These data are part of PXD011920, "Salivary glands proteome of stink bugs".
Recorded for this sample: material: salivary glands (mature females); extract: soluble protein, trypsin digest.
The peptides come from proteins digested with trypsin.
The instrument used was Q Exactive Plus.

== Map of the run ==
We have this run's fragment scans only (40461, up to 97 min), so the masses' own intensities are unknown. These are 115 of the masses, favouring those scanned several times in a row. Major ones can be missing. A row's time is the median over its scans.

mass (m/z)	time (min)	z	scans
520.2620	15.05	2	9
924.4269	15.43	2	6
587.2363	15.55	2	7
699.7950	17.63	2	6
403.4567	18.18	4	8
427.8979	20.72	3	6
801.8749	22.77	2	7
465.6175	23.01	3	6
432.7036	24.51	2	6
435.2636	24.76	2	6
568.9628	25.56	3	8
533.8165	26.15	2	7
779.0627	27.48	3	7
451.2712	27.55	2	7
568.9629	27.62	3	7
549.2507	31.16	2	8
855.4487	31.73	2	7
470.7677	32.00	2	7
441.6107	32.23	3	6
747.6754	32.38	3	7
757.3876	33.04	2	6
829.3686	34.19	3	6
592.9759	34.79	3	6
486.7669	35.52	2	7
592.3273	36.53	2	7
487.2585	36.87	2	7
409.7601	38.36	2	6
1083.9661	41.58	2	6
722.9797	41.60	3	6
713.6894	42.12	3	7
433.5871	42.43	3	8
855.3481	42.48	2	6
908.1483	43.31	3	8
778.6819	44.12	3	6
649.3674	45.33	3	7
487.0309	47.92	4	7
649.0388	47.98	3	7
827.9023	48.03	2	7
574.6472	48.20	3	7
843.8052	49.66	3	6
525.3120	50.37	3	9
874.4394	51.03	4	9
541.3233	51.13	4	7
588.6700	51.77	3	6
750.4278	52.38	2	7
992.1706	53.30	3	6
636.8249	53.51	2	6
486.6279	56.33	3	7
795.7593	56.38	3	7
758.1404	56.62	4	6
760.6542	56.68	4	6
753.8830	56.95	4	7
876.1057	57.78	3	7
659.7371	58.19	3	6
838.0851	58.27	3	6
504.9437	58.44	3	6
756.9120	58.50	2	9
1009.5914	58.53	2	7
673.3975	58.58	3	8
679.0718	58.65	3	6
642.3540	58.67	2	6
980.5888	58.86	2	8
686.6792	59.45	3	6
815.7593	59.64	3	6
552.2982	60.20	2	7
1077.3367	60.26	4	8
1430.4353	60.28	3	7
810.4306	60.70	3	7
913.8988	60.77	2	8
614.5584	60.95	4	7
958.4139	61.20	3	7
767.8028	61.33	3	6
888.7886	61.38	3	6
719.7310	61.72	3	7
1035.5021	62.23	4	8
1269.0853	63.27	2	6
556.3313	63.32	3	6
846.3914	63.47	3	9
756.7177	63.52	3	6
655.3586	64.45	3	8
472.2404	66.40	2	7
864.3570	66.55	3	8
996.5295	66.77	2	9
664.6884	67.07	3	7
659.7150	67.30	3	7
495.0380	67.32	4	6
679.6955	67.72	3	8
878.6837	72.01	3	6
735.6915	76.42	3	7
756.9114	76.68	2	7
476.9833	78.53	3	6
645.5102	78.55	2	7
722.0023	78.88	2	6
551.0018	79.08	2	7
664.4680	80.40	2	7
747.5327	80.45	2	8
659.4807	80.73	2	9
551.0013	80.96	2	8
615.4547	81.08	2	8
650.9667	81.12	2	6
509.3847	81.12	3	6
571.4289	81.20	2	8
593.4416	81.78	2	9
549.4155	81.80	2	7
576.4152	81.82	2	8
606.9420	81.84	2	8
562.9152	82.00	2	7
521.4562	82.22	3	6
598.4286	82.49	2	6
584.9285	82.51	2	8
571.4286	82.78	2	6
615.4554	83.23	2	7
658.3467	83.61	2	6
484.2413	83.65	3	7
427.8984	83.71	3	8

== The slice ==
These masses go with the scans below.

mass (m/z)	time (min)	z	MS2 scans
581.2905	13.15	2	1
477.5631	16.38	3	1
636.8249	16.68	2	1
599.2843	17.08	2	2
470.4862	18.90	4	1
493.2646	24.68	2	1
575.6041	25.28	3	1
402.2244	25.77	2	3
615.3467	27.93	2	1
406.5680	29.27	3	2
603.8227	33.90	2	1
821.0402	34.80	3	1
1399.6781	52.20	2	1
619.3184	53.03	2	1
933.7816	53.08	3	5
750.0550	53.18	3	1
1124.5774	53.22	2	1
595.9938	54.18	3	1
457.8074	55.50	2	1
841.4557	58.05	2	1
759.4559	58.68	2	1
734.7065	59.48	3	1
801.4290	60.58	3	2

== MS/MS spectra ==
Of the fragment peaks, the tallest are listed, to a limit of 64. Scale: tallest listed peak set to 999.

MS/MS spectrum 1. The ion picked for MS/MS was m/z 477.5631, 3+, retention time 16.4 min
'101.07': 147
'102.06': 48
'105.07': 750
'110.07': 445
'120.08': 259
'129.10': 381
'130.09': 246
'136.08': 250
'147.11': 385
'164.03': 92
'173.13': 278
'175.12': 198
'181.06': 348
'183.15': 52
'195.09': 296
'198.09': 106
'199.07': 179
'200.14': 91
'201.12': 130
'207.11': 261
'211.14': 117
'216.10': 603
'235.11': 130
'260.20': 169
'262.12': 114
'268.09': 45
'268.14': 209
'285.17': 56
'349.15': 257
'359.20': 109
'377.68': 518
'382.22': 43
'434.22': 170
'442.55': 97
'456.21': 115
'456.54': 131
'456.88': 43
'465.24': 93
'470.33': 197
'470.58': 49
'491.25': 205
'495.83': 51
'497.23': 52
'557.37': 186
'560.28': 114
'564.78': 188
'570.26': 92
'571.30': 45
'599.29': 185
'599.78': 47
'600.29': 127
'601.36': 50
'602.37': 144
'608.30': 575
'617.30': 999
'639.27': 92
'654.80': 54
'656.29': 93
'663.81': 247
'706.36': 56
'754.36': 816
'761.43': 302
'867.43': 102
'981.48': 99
Annotated peaks: y6 at 617.30 | y7 at 754.36 | b2 at 216.10 | y11^2 at 608.30 | y7^2 at 377.68 | imm(H) at 110.07 | int. HG at 195.09 | int. SF-28 at 207.11 | imm(F) at 120.08 | int. SFN at 349.15 | y12-17^2 at 663.81 | y9^2 at 491.25 | y1 at 175.12 | y10^2 at 564.78 | y6-18 at 599.29 | b2-17 at 199.07 | y8^2 at 434.22 | imm(Q) at 101.07 | int. SF at 235.11 | y5 at 560.28 | int. FN at 262.12 | y3 at 359.20 | b2-18 at 198.09 | y9 at 981.48 | y11-17^2 at 599.78
Assignment: SQSFNIHGSNPSR
P(correct): 0.99

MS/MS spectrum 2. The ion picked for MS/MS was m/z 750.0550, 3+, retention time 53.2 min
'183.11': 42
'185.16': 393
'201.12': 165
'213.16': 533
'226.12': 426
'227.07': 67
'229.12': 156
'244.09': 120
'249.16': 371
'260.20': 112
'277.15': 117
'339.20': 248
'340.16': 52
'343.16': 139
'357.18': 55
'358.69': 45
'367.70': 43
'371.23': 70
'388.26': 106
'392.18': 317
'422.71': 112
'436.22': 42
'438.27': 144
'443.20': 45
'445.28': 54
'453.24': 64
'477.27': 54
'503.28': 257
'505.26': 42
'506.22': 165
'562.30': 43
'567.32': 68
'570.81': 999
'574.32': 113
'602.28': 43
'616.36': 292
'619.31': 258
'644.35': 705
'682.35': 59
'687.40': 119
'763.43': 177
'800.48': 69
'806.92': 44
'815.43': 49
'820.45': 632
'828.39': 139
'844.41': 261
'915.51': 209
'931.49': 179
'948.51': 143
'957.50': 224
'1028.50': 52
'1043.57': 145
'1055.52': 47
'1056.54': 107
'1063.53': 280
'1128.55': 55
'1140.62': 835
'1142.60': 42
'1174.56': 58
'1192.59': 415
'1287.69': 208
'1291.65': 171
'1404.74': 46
Annotated peaks: y7 at 820.45 | y10 at 1192.59 | a2 at 249.16 | b3 at 392.18 | y5 at 616.36 | y9 at 1063.53 | b7 at 844.41 | b5 at 619.31 | y4 at 503.28 | int. PQL at 339.20 | b8 at 957.50 | y8-17 at 931.49 | y6 at 763.43 | y11 at 1291.65 | int. YDIN at 506.22 | int. PQLV at 438.27 | y8 at 948.51 | int. DIN at 343.16 | b2 at 277.15 | y2 at 260.20 | y3 at 388.26 | y3-17 at 371.23 | int. INPQ at 453.24 | y10-18 at 1174.56 | int. LDQ at 357.18 | a4 at 477.27 | int. NPQ at 340.16 | y14^2 at 815.43 | y12 at 1404.74 | y14-17^2 at 806.92 | b5-17 at 602.28 | b4 at 505.26
Assignment: LYDINPQLVEDQGFLDQLK
P(correct): 0.99
Apparently also in the isolation window: LVFPQDLLEQGLK/2 at m/z 750.43, with b2 at 213.16 | y4 at 445.28 | y5 at 574.32 | y6 at 687.40 | y7 at 800.48 | y8 at 915.51 | y9 at 1043.57 | y10 at 1140.62 | y11 at 1287.69

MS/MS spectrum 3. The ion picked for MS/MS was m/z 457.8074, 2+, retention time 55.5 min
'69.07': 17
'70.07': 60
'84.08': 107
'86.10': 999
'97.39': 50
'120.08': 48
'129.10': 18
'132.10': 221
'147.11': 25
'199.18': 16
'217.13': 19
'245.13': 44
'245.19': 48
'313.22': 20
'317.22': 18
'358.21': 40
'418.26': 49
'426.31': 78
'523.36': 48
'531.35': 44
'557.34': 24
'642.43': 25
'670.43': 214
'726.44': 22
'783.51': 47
Annotated peaks: imm(L/I) at 86.10 | y1 at 132.10 | b6 at 670.43 | imm(K-17) at 84.08 | b4 at 426.31 | imm(P) at 70.07 | y2 at 245.19 | imm(F) at 120.08 | b5 at 523.36 | b7 at 783.51 | int. PF at 245.13 | int. LPF at 358.21 | a6 at 642.43 | b3 at 313.22 | int. PF-28 at 217.13
Assignment: KAILPFIL
P(correct): 0.50
Competing matches: KAIIPFLL (prob. 0.50)

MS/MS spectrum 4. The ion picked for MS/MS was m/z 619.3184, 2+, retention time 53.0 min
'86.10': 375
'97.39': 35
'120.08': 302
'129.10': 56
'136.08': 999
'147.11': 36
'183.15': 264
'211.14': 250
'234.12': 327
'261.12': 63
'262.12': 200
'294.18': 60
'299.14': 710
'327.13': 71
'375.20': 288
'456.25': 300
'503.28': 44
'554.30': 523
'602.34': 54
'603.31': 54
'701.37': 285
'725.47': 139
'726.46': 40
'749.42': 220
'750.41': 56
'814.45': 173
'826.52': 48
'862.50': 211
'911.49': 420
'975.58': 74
Annotated peaks: imm(Y) at 136.08 | a2 at 299.14 | y4 at 554.30 | y7 at 911.49 | imm(L/I) at 86.10 | imm(F) at 120.08 | y7^2 at 456.25 | y5 at 701.37 | int. PL-28 at 183.15 | int. PL at 211.14 | y6 at 814.45 | b2 at 327.13 | int. YP at 261.12 | y2 at 294.18 | y1-18 at 129.10 | y1 at 147.11
Assignment: YYPLFPYFK
P(correct): 0.99

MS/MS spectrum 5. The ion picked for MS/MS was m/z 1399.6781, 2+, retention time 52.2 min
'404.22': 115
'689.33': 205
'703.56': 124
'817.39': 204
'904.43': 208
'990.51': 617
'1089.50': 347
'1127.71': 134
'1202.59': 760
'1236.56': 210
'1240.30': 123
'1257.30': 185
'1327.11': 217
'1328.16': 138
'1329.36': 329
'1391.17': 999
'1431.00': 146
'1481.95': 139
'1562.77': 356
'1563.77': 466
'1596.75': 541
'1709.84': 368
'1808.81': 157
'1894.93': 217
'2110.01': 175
Annotated peaks: precursor-17^2 at 1391.17 | b11 at 1202.59 | b9 at 990.51 | y15 at 1596.75 | b14 iso1 at 1563.77 | b15 at 1709.84 | b14 at 1562.77 | y11 at 1089.50 | b17 at 1894.93 | y12 at 1236.56 | y9 at 904.43 | y6 at 689.33 | y8 at 817.39 | b20 at 2110.01 | y17 at 1808.81 | y3 at 404.22
Assignment: SGPFGQLFRPDNFVFGQSGAGNNWAK
P(correct): 0.45
Competing matches: SGPFGQIFRPDNFVFGQSGAGNNWAK (prob. 0.45)

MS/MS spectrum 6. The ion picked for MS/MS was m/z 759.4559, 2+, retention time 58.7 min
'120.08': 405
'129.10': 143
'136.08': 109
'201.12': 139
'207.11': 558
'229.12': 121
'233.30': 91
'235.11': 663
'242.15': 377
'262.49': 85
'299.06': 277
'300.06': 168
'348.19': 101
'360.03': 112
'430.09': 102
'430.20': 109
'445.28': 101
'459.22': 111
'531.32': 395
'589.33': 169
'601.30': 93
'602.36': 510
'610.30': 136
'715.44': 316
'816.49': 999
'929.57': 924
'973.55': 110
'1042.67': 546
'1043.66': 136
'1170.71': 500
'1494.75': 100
Annotated peaks: y8 at 816.49 | y9 at 929.57 | b2 at 235.11 | a2 at 207.11 | y10 at 1042.67 | y6 at 602.36 | y11 at 1170.71 | y5 at 531.32 | int. IQ at 242.15 | y7 at 715.44 | b5 at 589.33 | b4-17 at 459.22 | imm(Y) at 136.08 | b3 at 348.19
Assignment: YAIQLITLAGLVSR
P(correct): 0.99

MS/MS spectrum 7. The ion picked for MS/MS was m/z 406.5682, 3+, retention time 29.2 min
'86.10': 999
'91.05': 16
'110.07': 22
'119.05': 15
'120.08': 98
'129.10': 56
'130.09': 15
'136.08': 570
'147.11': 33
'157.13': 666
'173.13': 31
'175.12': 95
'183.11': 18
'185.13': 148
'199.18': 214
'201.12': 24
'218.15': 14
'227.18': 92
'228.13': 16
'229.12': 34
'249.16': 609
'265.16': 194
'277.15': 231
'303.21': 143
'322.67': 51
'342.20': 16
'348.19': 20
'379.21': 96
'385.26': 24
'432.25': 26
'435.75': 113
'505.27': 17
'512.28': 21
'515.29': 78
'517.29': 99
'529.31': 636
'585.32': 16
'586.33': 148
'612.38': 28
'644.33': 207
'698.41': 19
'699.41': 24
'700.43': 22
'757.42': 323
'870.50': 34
Annotated peaks: imm(L/I) at 86.10 | a2 at 157.13 | y4 at 529.31 | int. LY-28 at 249.16 | imm(Y) at 136.08 | y6 at 757.42 | int. LY at 277.15 | int. II-28 at 199.18 | y5 at 644.33 | y4^2 at 265.16 | b2 at 185.13 | y2 at 303.21 | y7^2 at 435.75 | y8^2 at 517.29 | y6^2 at 379.21 | y1 at 175.12 | int. II at 227.18 | y5^2 at 322.67 | int. ID at 229.12 | y7 at 870.50 | y3 at 432.25 | int. ID-28 at 201.12 | y4-17 at 512.28 | b3 at 348.19 | int. YIID at 505.27 | int. IID at 342.20
Assignment: ALYIIDPEKR
P(correct): 0.99

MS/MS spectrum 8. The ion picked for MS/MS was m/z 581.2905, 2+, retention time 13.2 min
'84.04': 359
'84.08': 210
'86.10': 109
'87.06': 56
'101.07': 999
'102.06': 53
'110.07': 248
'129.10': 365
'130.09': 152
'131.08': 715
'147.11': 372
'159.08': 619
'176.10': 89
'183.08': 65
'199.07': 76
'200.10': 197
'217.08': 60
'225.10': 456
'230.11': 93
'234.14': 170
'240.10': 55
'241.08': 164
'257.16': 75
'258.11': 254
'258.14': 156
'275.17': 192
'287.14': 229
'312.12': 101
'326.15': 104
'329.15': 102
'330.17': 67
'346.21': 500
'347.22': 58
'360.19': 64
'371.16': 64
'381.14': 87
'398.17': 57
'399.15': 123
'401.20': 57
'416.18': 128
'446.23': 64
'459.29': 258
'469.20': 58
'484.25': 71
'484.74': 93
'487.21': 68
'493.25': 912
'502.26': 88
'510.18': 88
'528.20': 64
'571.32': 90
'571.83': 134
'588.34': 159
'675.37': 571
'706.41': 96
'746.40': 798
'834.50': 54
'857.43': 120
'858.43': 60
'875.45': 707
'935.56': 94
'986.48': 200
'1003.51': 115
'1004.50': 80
Annotated peaks: imm(Q) at 101.07 | y9-18^2 at 493.25 | y7 at 746.40 | a2 at 131.08 | y8 at 875.45 | b2 at 159.08 | y6 at 675.37 | y3 at 346.21 | y1 at 147.11 | y1-18 at 129.10 | imm(E-18) at 84.04 | y4 at 459.29 | int. QE at 258.11 | b3 at 287.14 | imm(K-17) at 84.08 | y9-17 at 986.48 | int. AQ at 200.10 | y2 at 275.17 | y5 at 588.34 | y2-17 at 258.14 | y1-17 at 130.09 | b4 at 416.18 | b4-17 at 399.15 | y8-18 at 857.43 | y9 at 1003.51 | imm(L/I) at 86.10 | int. AQE at 329.15 | int. QE-28 at 230.11 | y9^2 at 502.26 | int. SE-18 at 199.07 | y2-18 at 257.16 | b5 at 487.21 | int. SEI at 330.17 | y8-17 at 858.43 | int. SE at 217.08 | b5-18 at 469.20 | b4-18 at 398.17 | int. ASEI at 401.20 | int. QE-18 at 240.10 | imm(E) at 102.06
Assignment: SAQEASEIAQK
P(correct): 0.99

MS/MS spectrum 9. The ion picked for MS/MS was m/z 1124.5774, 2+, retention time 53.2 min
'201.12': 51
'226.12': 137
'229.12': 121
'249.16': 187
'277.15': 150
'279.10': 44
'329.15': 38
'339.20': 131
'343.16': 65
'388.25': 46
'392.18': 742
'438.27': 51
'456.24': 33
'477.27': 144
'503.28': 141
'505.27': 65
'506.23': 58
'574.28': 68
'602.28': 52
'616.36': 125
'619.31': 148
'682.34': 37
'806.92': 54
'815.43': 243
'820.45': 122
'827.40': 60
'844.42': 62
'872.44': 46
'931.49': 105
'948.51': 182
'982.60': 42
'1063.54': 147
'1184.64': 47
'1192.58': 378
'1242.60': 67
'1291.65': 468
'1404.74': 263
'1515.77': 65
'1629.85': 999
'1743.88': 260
The same neutral mass as scan 2, at another charge and at about the same time. The peaks in common include scan 2's y5, y7, y8, y9, y10, y11, y12 and y14^2.
Annotated peaks: y14 at 1629.85 | b3 at 392.18 | y11 at 1291.65 | y10 at 1192.58 | y12 at 1404.74 | y15 at 1743.88 | y14^2 at 815.43 | a2 at 249.16 | y8 at 948.51 | b2 at 277.15 | b5 at 619.31 | y9 at 1063.54 | a4 at 477.27 | y4 at 503.28 | int. PQ at 226.12 | int. PQL at 339.20 | y5 at 616.36 | y7 at 820.45 | int. DI at 229.12 | y8-17 at 931.49 | b4 at 505.27 | int. DIN at 343.16 | y13-17 at 1515.77 | b7 at 844.42 | b7-17 at 827.40 | int. YDIN at 506.23 | y14-17^2 at 806.92 | b5-17 at 602.28 | int. DI-28 at 201.12 | int. PQLV at 438.27 | y15^2 at 872.44 | y3 at 388.25 | int. YD at 279.10 | int. PQLVED at 682.34
Assignment: LYDINPQLVEDQGFLDQLK
P(correct): 0.99

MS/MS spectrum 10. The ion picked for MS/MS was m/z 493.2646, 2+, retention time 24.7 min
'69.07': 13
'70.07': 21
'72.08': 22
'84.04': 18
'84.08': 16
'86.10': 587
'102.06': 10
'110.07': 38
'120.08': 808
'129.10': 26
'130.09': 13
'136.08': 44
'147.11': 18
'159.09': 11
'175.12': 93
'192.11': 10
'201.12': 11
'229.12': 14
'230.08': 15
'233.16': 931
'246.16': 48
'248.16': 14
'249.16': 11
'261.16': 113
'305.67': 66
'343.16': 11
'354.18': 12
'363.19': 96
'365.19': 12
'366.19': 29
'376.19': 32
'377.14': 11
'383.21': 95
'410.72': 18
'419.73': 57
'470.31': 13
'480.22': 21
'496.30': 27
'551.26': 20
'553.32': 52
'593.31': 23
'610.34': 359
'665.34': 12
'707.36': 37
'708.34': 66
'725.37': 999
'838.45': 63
Annotated peaks: y7 at 725.37 | a2 at 233.16 | imm(F) at 120.08 | imm(L/I) at 86.10 | y6 at 610.34 | b2 at 261.16 | y7^2 at 363.19 | y3 at 383.21 | y1 at 175.12 | y6^2 at 305.67 | y7-17 at 708.34 | y8 at 838.45 | y8^2 at 419.73 | y5 at 553.32 | y2 at 246.16 | imm(H) at 110.07 | y7-18 at 707.36 | b3 at 376.19 | y3-17 at 366.19 | y4 at 496.30 | y6-17 at 593.31 | y8-18^2 at 410.72 | int. DGG at 230.08 | int. ID at 229.12 | y7-18^2 at 354.18 | int. GGIH at 365.19 | int. IDGG at 343.16 | int. ID-28 at 201.12
Assignment: FIDGGIHAR
P(correct): 0.99

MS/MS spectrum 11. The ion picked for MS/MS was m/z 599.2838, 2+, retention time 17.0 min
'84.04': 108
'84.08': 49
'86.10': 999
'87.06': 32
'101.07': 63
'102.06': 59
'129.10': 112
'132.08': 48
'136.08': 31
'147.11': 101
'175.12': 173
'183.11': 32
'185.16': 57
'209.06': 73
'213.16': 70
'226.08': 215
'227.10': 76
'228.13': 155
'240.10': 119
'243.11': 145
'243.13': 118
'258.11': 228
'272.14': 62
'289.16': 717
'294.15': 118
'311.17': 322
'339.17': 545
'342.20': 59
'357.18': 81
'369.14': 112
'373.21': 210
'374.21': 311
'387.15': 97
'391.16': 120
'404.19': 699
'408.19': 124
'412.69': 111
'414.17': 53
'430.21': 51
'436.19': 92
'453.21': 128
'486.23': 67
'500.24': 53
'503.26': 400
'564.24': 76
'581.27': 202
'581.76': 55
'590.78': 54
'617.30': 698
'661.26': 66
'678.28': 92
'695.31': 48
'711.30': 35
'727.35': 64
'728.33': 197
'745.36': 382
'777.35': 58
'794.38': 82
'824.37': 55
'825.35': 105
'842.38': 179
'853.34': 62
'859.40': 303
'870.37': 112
Annotated peaks: nothing assigned
Assignment: none found

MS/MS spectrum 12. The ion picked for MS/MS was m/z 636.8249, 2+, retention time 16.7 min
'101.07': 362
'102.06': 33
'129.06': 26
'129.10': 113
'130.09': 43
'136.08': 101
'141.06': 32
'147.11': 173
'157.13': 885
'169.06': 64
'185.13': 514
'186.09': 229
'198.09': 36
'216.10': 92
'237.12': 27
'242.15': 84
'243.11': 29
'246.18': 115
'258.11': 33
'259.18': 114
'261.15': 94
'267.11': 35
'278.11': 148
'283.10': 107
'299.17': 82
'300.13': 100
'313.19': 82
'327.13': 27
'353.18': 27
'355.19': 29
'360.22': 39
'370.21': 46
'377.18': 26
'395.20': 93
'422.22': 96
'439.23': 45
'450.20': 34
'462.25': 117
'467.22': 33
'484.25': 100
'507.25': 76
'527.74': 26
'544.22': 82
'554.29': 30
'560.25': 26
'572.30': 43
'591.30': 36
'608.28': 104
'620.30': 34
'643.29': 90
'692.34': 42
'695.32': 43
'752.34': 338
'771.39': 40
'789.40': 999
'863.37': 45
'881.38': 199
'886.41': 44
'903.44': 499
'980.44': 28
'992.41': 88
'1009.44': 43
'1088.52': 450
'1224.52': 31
Annotated peaks: y7 at 789.40 | a2 at 157.13 | b2 at 185.13 | y8 at 903.44 | y10 at 1088.52 | imm(Q) at 101.07 | int. GQ at 186.09 | y1 at 147.11 | y4 at 462.25 | y2 at 246.18 | y1-18 at 129.10 | b5 at 484.25 | int. GQN at 300.13 | y7^2 at 395.20 | int. PTESEV at 643.29 | b3 at 242.15 | int. LGQ at 299.17 | int. PTESE at 544.22 | y9-18^2 at 507.25 | b4 at 370.21 | y8-17 at 886.41 | y1-17 at 130.09 | y6 at 692.34 | y7-18 at 771.39 | y5 at 591.30 | imm(E) at 102.06 | b5-17 at 467.22 | int. QN at 243.11 | b4-17 at 353.18
Assignment: ALGQNPTESEVK
P(correct): 0.99

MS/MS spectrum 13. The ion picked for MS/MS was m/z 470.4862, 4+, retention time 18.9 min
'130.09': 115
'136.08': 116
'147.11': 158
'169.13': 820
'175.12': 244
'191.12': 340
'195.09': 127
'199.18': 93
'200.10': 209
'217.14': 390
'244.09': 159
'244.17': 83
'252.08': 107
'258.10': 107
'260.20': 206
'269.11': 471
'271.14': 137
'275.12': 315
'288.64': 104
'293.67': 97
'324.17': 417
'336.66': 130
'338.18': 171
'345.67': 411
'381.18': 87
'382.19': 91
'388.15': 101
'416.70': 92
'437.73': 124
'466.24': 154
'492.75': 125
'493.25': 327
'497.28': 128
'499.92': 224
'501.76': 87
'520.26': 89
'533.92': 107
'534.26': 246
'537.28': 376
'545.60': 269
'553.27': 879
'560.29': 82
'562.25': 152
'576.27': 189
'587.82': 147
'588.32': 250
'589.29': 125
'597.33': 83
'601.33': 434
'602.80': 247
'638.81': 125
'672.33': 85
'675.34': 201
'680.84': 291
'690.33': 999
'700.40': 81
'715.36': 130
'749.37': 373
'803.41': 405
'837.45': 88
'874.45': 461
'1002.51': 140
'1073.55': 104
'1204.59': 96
Annotated peaks: y5 at 690.33 | y4 at 553.27 | int. MH at 269.11 | y7 at 874.45 | y5^2 at 345.67 | y6 at 803.41 | a2 at 217.14 | y9^2 at 537.28 | y13^2 at 749.37 | y8-17^2 at 493.25 | int. HH at 275.12 | y12^2 at 680.84 | y14^3 at 545.60 | y10^2 at 602.80 | y1 at 175.12 | y13^3 at 499.92 | int. AQ at 200.10 | b6 at 675.34 | b5 at 576.27 | y3 at 466.24 | y8 at 1002.51 | int. AQA at 271.14 | y5-18^2 at 336.66 | int. HG at 195.09 | y15^3 at 589.29 | y8-18^2 at 492.75 | y7^2 at 437.73 | imm(Y) at 136.08 | y9 at 1073.55 | b5^2 at 288.64 | y10 at 1204.59 | b3 at 382.19 | y8^2 at 501.76
Assignment: LMHHGVMAQALHSQYR
P(correct): 0.99

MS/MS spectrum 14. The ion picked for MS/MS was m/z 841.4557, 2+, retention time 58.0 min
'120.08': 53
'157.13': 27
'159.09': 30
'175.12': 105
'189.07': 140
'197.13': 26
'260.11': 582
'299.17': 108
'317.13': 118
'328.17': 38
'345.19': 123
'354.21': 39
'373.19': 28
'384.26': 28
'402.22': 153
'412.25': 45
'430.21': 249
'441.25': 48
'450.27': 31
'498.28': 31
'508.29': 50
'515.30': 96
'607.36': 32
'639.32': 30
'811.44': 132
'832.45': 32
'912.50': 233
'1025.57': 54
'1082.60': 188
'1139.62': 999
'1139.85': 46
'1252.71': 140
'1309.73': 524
Annotated peaks: y11 at 1139.62 | b3 at 260.11 | y13 at 1309.73 | b5 at 430.21 | y8 at 912.50 | y10 at 1082.60 | a5 at 402.22 | y12 at 1252.71 | b2 at 189.07 | y7 at 811.44 | a4 at 345.19 | int. GAIG at 299.17 | y1 at 175.12 | y9 at 1025.57 | imm(F) at 120.08 | y4 at 508.29 | precursor-18^2 at 832.45 | y5 at 607.36 | b8-18 at 639.32 | b4 at 373.19
Assignment: MGAIGLGGLTGFVYGLR
P(correct): 0.99

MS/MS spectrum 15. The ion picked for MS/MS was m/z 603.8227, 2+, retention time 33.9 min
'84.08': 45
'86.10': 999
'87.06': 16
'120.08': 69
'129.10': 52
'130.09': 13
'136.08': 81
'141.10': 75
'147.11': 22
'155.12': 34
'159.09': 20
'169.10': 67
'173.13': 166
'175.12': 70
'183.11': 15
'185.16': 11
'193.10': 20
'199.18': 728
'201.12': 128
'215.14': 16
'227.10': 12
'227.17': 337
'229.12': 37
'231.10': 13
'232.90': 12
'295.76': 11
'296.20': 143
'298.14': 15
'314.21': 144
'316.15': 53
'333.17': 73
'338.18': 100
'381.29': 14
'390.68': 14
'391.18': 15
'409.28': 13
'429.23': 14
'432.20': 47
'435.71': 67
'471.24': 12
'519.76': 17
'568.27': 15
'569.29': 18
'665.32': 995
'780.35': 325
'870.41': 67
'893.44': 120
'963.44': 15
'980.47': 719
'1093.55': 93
Annotated peaks: imm(L/I) at 86.10 | y5 at 665.32 | a2 at 199.18 | y8 at 980.47 | b2 at 227.17 | y6 at 780.35 | int. LS-28 at 173.13 | b3 at 314.21 | b3-18 at 296.20 | int. LS at 201.12 | y7 at 893.44 | y2 at 338.18 | y9 at 1093.55 | imm(Y) at 136.08 | y5^2 at 333.17 | y1 at 175.12 | int. SID at 316.15 | int. ID at 229.12 | y8-17 at 963.44 | int. SID-18 at 298.14 | y4 at 568.27 | int. LS-18 at 183.11 | y6^2 at 390.68 | int. LSID at 429.23 | int. TE at 231.10 | b4-18 at 409.28
Assignment: ILSIDPTEYR
P(correct): 0.99

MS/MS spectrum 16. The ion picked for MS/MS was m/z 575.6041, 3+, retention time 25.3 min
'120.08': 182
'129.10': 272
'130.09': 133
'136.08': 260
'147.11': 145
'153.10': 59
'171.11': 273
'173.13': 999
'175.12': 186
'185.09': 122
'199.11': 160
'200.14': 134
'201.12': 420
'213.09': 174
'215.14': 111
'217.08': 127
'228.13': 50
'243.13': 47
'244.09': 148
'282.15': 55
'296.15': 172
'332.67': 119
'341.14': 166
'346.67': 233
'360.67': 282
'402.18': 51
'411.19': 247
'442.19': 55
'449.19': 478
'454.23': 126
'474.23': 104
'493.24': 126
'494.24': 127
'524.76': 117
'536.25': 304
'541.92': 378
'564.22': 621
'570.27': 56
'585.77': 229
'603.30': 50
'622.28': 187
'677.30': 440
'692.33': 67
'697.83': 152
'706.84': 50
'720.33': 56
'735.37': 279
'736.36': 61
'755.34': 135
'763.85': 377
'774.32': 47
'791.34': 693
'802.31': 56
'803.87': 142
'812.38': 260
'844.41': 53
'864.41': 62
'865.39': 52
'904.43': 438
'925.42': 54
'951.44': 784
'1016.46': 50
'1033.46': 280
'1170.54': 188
Annotated peaks: y6 at 791.34 | y4 at 564.22 | y3 at 449.19 | y5 at 677.30 | y7 at 904.43 | y13^3 at 541.92 | y12^2 at 763.85 | y8 at 1033.46 | a2 at 171.11 | y13^2 at 812.38 | b7^2 at 411.19 | b6^2 at 346.67 | y9^2 at 585.77 | y9 at 1170.54 | y1 at 175.12 | int. PD at 213.09 | int. PDQ at 341.14 | b2 at 199.11 | y11-17^2 at 697.83 | int. DQ at 244.09 | y13-17^2 at 803.87 | y12-17^2 at 755.34 | int. LN-28 at 200.14 | int. DQIH at 494.24 | int. PD-28 at 185.09 | b9^2 at 524.76 | int. EL-28 at 215.14 | b6 at 692.33 | int. PDQIHE at 720.33 | b4 at 442.19 | b7-18^2 at 402.18 | int. LN at 228.13 | int. EL at 243.13 | y6-17 at 774.32
Assignment: TPDQIHELNLDNC(cam)R
P(correct): 0.99

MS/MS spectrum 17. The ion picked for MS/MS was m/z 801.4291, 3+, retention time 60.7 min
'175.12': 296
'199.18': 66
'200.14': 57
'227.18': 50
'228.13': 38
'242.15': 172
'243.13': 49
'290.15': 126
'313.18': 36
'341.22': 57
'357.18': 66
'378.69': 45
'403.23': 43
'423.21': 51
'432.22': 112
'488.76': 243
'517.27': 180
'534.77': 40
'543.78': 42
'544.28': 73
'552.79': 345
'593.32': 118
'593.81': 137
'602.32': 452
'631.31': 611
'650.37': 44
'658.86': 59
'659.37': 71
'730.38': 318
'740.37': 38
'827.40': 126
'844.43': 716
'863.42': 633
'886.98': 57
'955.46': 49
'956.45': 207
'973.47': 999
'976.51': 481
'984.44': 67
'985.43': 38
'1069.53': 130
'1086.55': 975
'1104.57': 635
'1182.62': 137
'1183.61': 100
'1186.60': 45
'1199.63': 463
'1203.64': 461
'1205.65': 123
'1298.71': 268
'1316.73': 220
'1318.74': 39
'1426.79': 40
Annotated peaks: y8 at 973.47 | y9 at 1086.55 | y7 at 844.43 | b10 at 1104.57 | b8 at 863.42 | y5 at 631.31 | b9 at 976.51 | y10 at 1199.63 | b11 at 1203.64 | b11^2 at 602.32 | b10^2 at 552.79 | y6 at 730.38 | y1 at 175.12 | y11 at 1298.71 | b9^2 at 488.76 | b12 at 1316.73 | y8-17 at 956.45 | y4 at 517.27 | int. IQ at 242.15 | b11-17^2 at 593.81 | y9-17 at 1069.53 | y7-17 at 827.40 | y2 at 290.15 | b11-18^2 at 593.32 | b8^2 at 432.22 | b10-17^2 at 544.28 | b12^2 iso1 at 659.37 | y6-17^2 at 357.18 | int. LI-28 at 199.18 | b12^2 at 658.86 | int. QV-28 at 200.14 | int. IQV at 341.22 | b8-18^2 at 423.21 | int. LI at 227.18 | y8-18 at 955.46 | int. IE at 243.13 | b11-17 at 1186.60 | y3 at 403.23 | y9^2 at 543.78 | y9-18^2 at 534.77 | int. QV at 228.13 | int. AIQ at 313.18
Assignment: KFDVNTSAIQVLIENVNNLDR
P(correct): 0.99

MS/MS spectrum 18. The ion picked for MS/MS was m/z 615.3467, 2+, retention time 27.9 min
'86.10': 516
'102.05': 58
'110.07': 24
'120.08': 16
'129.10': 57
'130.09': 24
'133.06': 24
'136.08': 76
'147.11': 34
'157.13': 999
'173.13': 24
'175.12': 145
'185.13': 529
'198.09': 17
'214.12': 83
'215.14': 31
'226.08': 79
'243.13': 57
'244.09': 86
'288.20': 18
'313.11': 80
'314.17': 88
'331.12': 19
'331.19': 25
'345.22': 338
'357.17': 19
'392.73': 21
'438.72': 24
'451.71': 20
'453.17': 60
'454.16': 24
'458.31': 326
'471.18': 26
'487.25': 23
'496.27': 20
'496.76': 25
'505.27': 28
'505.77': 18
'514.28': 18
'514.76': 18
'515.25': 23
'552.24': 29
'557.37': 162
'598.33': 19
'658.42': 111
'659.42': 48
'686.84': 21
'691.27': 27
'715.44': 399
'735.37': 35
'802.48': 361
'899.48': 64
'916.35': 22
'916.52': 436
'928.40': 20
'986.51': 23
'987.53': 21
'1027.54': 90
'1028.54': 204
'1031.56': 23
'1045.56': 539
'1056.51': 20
Annotated peaks: a2 at 157.13 | y10 at 1045.56 | b2 at 185.13 | imm(L/I) at 86.10 | y9 at 916.52 | y7 at 715.44 | y8 at 802.48 | y3 at 345.22 | y4 at 458.31 | y10-17 at 1028.54 | y5 at 557.37 | y1 at 175.12 | y6 at 658.42 | y10-18 at 1027.54 | b3 at 314.17 | int. EN at 244.09 | int. ENS-18 at 313.11 | int. EN-18 at 226.08 | imm(E) at 102.05 | int. IE at 243.13 | int. IE-28 at 215.14 | b5 at 515.25 | a5 at 487.25 | y8-18^2 at 392.73 | int. ENS at 331.12 | int. IEN at 357.17 | y10-18^2 at 514.28 | y2 at 288.20
Assignment: AIENSGTVIGLR
P(correct): 0.99

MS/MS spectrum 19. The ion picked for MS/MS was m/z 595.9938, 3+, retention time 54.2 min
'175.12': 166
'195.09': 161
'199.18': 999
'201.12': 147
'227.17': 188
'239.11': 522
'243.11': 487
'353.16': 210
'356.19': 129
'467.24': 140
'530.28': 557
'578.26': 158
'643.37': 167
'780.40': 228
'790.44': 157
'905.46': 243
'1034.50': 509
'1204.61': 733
Annotated peaks: a2 at 199.18 | y10 at 1204.61 | y4 at 530.28 | y8 at 1034.50 | int. GGQ at 243.11 | y7 at 905.46 | y14^2 at 780.40 | b2 at 227.17 | y5 at 643.37 | y1 at 175.12 | y6 at 790.44 | int. LGGQ at 356.19
Assignment: LLGGQIGLEDFIFAHR
P(correct): 0.99

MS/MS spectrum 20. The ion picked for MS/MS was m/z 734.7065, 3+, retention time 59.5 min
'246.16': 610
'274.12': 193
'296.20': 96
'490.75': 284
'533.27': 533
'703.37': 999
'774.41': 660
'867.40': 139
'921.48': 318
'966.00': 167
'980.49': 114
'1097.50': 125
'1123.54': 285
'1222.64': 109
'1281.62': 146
Annotated peaks: y7 at 703.37 | y8 at 774.41 | y2 at 246.16 | y5 at 533.27 | y9 at 921.48 | y11 at 1123.54 | b8^2 at 490.75 | b2 at 274.12 | b11 at 1281.62 | b7 at 867.40 | b8 at 980.49 | y12 at 1222.64
Assignment: IC(cam)LLDDHIVMAFAGLTADAR
P(correct): 0.90

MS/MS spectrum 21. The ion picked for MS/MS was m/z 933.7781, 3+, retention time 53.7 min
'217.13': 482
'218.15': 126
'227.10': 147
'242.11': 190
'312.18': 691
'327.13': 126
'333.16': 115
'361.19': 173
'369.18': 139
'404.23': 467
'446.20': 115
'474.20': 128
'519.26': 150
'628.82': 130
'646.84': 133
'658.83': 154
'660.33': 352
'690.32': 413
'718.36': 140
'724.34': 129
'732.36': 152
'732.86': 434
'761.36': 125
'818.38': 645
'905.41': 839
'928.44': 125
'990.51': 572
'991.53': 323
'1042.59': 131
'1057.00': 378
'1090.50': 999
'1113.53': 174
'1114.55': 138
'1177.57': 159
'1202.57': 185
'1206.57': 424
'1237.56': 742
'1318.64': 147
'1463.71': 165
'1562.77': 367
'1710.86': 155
Annotated peaks: y11 at 1090.50 | y9 at 905.41 | y12 at 1237.56 | y8 at 818.38 | b9 at 990.51 | y3 at 404.23 | y6 at 690.32 | y19^2 at 1057.00 | b14 at 1562.77 | b3 at 242.11 | b11 at 1202.57 | y20^2 at 1113.53 | int. NFV at 361.19 | b13 at 1463.71 | y21^2 at 1177.57 | b12^2 at 658.83 | b13^2 at 732.36 | y4 at 519.26 | y13-18 at 1318.64 | int. PDNF at 474.20 | int. PDN at 327.13 | y2 at 218.15 | y7 at 761.36 | int. FGQ at 333.16 | b5 at 446.20
Assignment: SGPFGQLFRPDNFVFGQSGAGNN(deam)WAK
P(correct): 0.50
Competing matches: SGPFGQIFRPDNFVFGQSGAGNN(deam)WAK (prob. 0.50)

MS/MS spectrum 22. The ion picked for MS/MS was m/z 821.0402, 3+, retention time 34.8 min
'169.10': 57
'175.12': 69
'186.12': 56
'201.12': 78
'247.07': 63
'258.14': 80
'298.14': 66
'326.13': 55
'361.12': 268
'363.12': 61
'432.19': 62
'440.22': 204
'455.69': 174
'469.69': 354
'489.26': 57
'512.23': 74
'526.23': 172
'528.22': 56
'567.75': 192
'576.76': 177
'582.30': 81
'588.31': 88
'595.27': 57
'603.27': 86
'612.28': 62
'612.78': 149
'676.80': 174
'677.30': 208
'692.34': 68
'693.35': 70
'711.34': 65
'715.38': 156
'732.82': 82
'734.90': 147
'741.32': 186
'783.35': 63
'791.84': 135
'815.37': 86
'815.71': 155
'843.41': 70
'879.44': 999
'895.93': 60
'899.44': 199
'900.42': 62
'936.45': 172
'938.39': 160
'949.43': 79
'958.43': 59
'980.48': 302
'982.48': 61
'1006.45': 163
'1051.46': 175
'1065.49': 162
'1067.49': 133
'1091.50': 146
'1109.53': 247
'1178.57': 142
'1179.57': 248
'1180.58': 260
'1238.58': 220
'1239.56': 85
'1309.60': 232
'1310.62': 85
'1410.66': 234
Annotated peaks: y7 at 879.44 | b8^2 at 469.69 | y8 at 980.48 | y9 at 1109.53 | y12 at 1410.66 | y11 at 1309.60 | y10 at 1238.58 | b12^2 iso1 at 677.30 | y7^2 at 440.22 | b10-18^2 at 567.75 | b13^2 at 741.32 | b10^2 at 576.76 | b9 at 1051.46 | b12^2 at 676.80 | b9^2 at 526.23 | b8 at 938.39 | b14^2 at 791.84 | precursor-17^3 at 815.37 | b11-18^2 at 603.27 | y4 at 582.30 | y1 at 175.12 | int. PAE at 298.14 | y5 at 711.34 | b11^2 at 612.28 | int. PA at 169.10 | b4 at 528.22
Assignment: FDQHSGEHLTAEETPAEYLMR
P(correct): 0.99

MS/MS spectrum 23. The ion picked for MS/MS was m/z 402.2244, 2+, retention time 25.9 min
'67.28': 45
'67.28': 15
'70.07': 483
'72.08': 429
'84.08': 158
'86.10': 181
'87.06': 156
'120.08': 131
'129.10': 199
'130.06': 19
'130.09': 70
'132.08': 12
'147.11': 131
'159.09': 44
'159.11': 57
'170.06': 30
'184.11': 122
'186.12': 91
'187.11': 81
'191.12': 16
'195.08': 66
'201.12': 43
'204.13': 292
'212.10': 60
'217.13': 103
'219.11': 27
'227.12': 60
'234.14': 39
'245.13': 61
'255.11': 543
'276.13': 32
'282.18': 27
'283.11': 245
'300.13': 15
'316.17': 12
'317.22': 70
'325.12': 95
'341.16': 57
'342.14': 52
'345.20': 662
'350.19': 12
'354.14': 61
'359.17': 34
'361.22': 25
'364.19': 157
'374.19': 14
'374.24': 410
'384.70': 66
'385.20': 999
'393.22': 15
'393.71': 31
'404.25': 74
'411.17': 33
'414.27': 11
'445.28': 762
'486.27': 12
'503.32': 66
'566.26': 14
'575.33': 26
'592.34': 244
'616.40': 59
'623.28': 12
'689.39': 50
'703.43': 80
Annotated peaks: y4 at 445.28 | y6^2 at 345.20 | imm(P) at 70.07 | y2 at 204.13 | y5 at 592.34 | y1-18 at 129.10 | imm(L/I) at 86.10 | imm(K-17) at 84.08 | a1 at 87.06 | y1 at 147.11 | imm(F) at 120.08 | a2 at 184.11 | int. PF-28 at 217.13 | y2-18 at 186.12 | y2-17 at 187.11 | y1-17 at 130.09 | b2-17 at 195.08 | int. PF at 245.13 | b2 at 212.10 | b3-18 at 341.16 | b3-17 at 342.14 | y6 at 689.39 | b3 at 359.17 | precursor-18^2 at 393.22 | int. PFLQ at 486.27
Assignment: NPFLQGK
P(correct): 0.70
Competing matches: anything else (prob. 0.30)

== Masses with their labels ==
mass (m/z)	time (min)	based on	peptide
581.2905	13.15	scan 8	SAQEASEIAQK
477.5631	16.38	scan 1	SQSFNIHGSNPSR
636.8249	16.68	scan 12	ALGQNPTESEVK
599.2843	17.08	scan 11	unassigned
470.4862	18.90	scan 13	LMHHGVMAQALHSQYR
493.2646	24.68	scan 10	FIDGGIHAR
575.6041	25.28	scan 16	TPDQIHELNLDNC(cam)R
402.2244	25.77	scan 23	NPFLQGK (uncertain)
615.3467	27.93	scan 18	AIENSGTVIGLR
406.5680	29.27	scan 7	ALYIIDPEKR
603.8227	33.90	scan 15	ILSIDPTEYR
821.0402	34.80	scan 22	FDQHSGEHLTAEETPAEYLMR
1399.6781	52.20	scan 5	SGPFGQLFRPDNFVFGQSGAGNNWAK (I or L uncertain)
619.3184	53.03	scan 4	YYPLFPYFK
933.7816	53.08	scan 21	SGPFGQLFRPDNFVFGQSGAGNN(deam)WAK (I or L uncertain)
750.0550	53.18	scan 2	LYDINPQLVEDQGFLDQLK
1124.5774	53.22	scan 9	LYDINPQLVEDQGFLDQLK
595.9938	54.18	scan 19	LLGGQIGLEDFIFAHR
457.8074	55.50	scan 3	KAILPFIL (I or L uncertain)
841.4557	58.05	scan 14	MGAIGLGGLTGFVYGLR
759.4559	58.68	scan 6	YAIQLITLAGLVSR
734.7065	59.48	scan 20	IC(cam)LLDDHIVMAFAGLTADAR
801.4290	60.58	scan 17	KFDVNTSAIQVLIENVNNLDR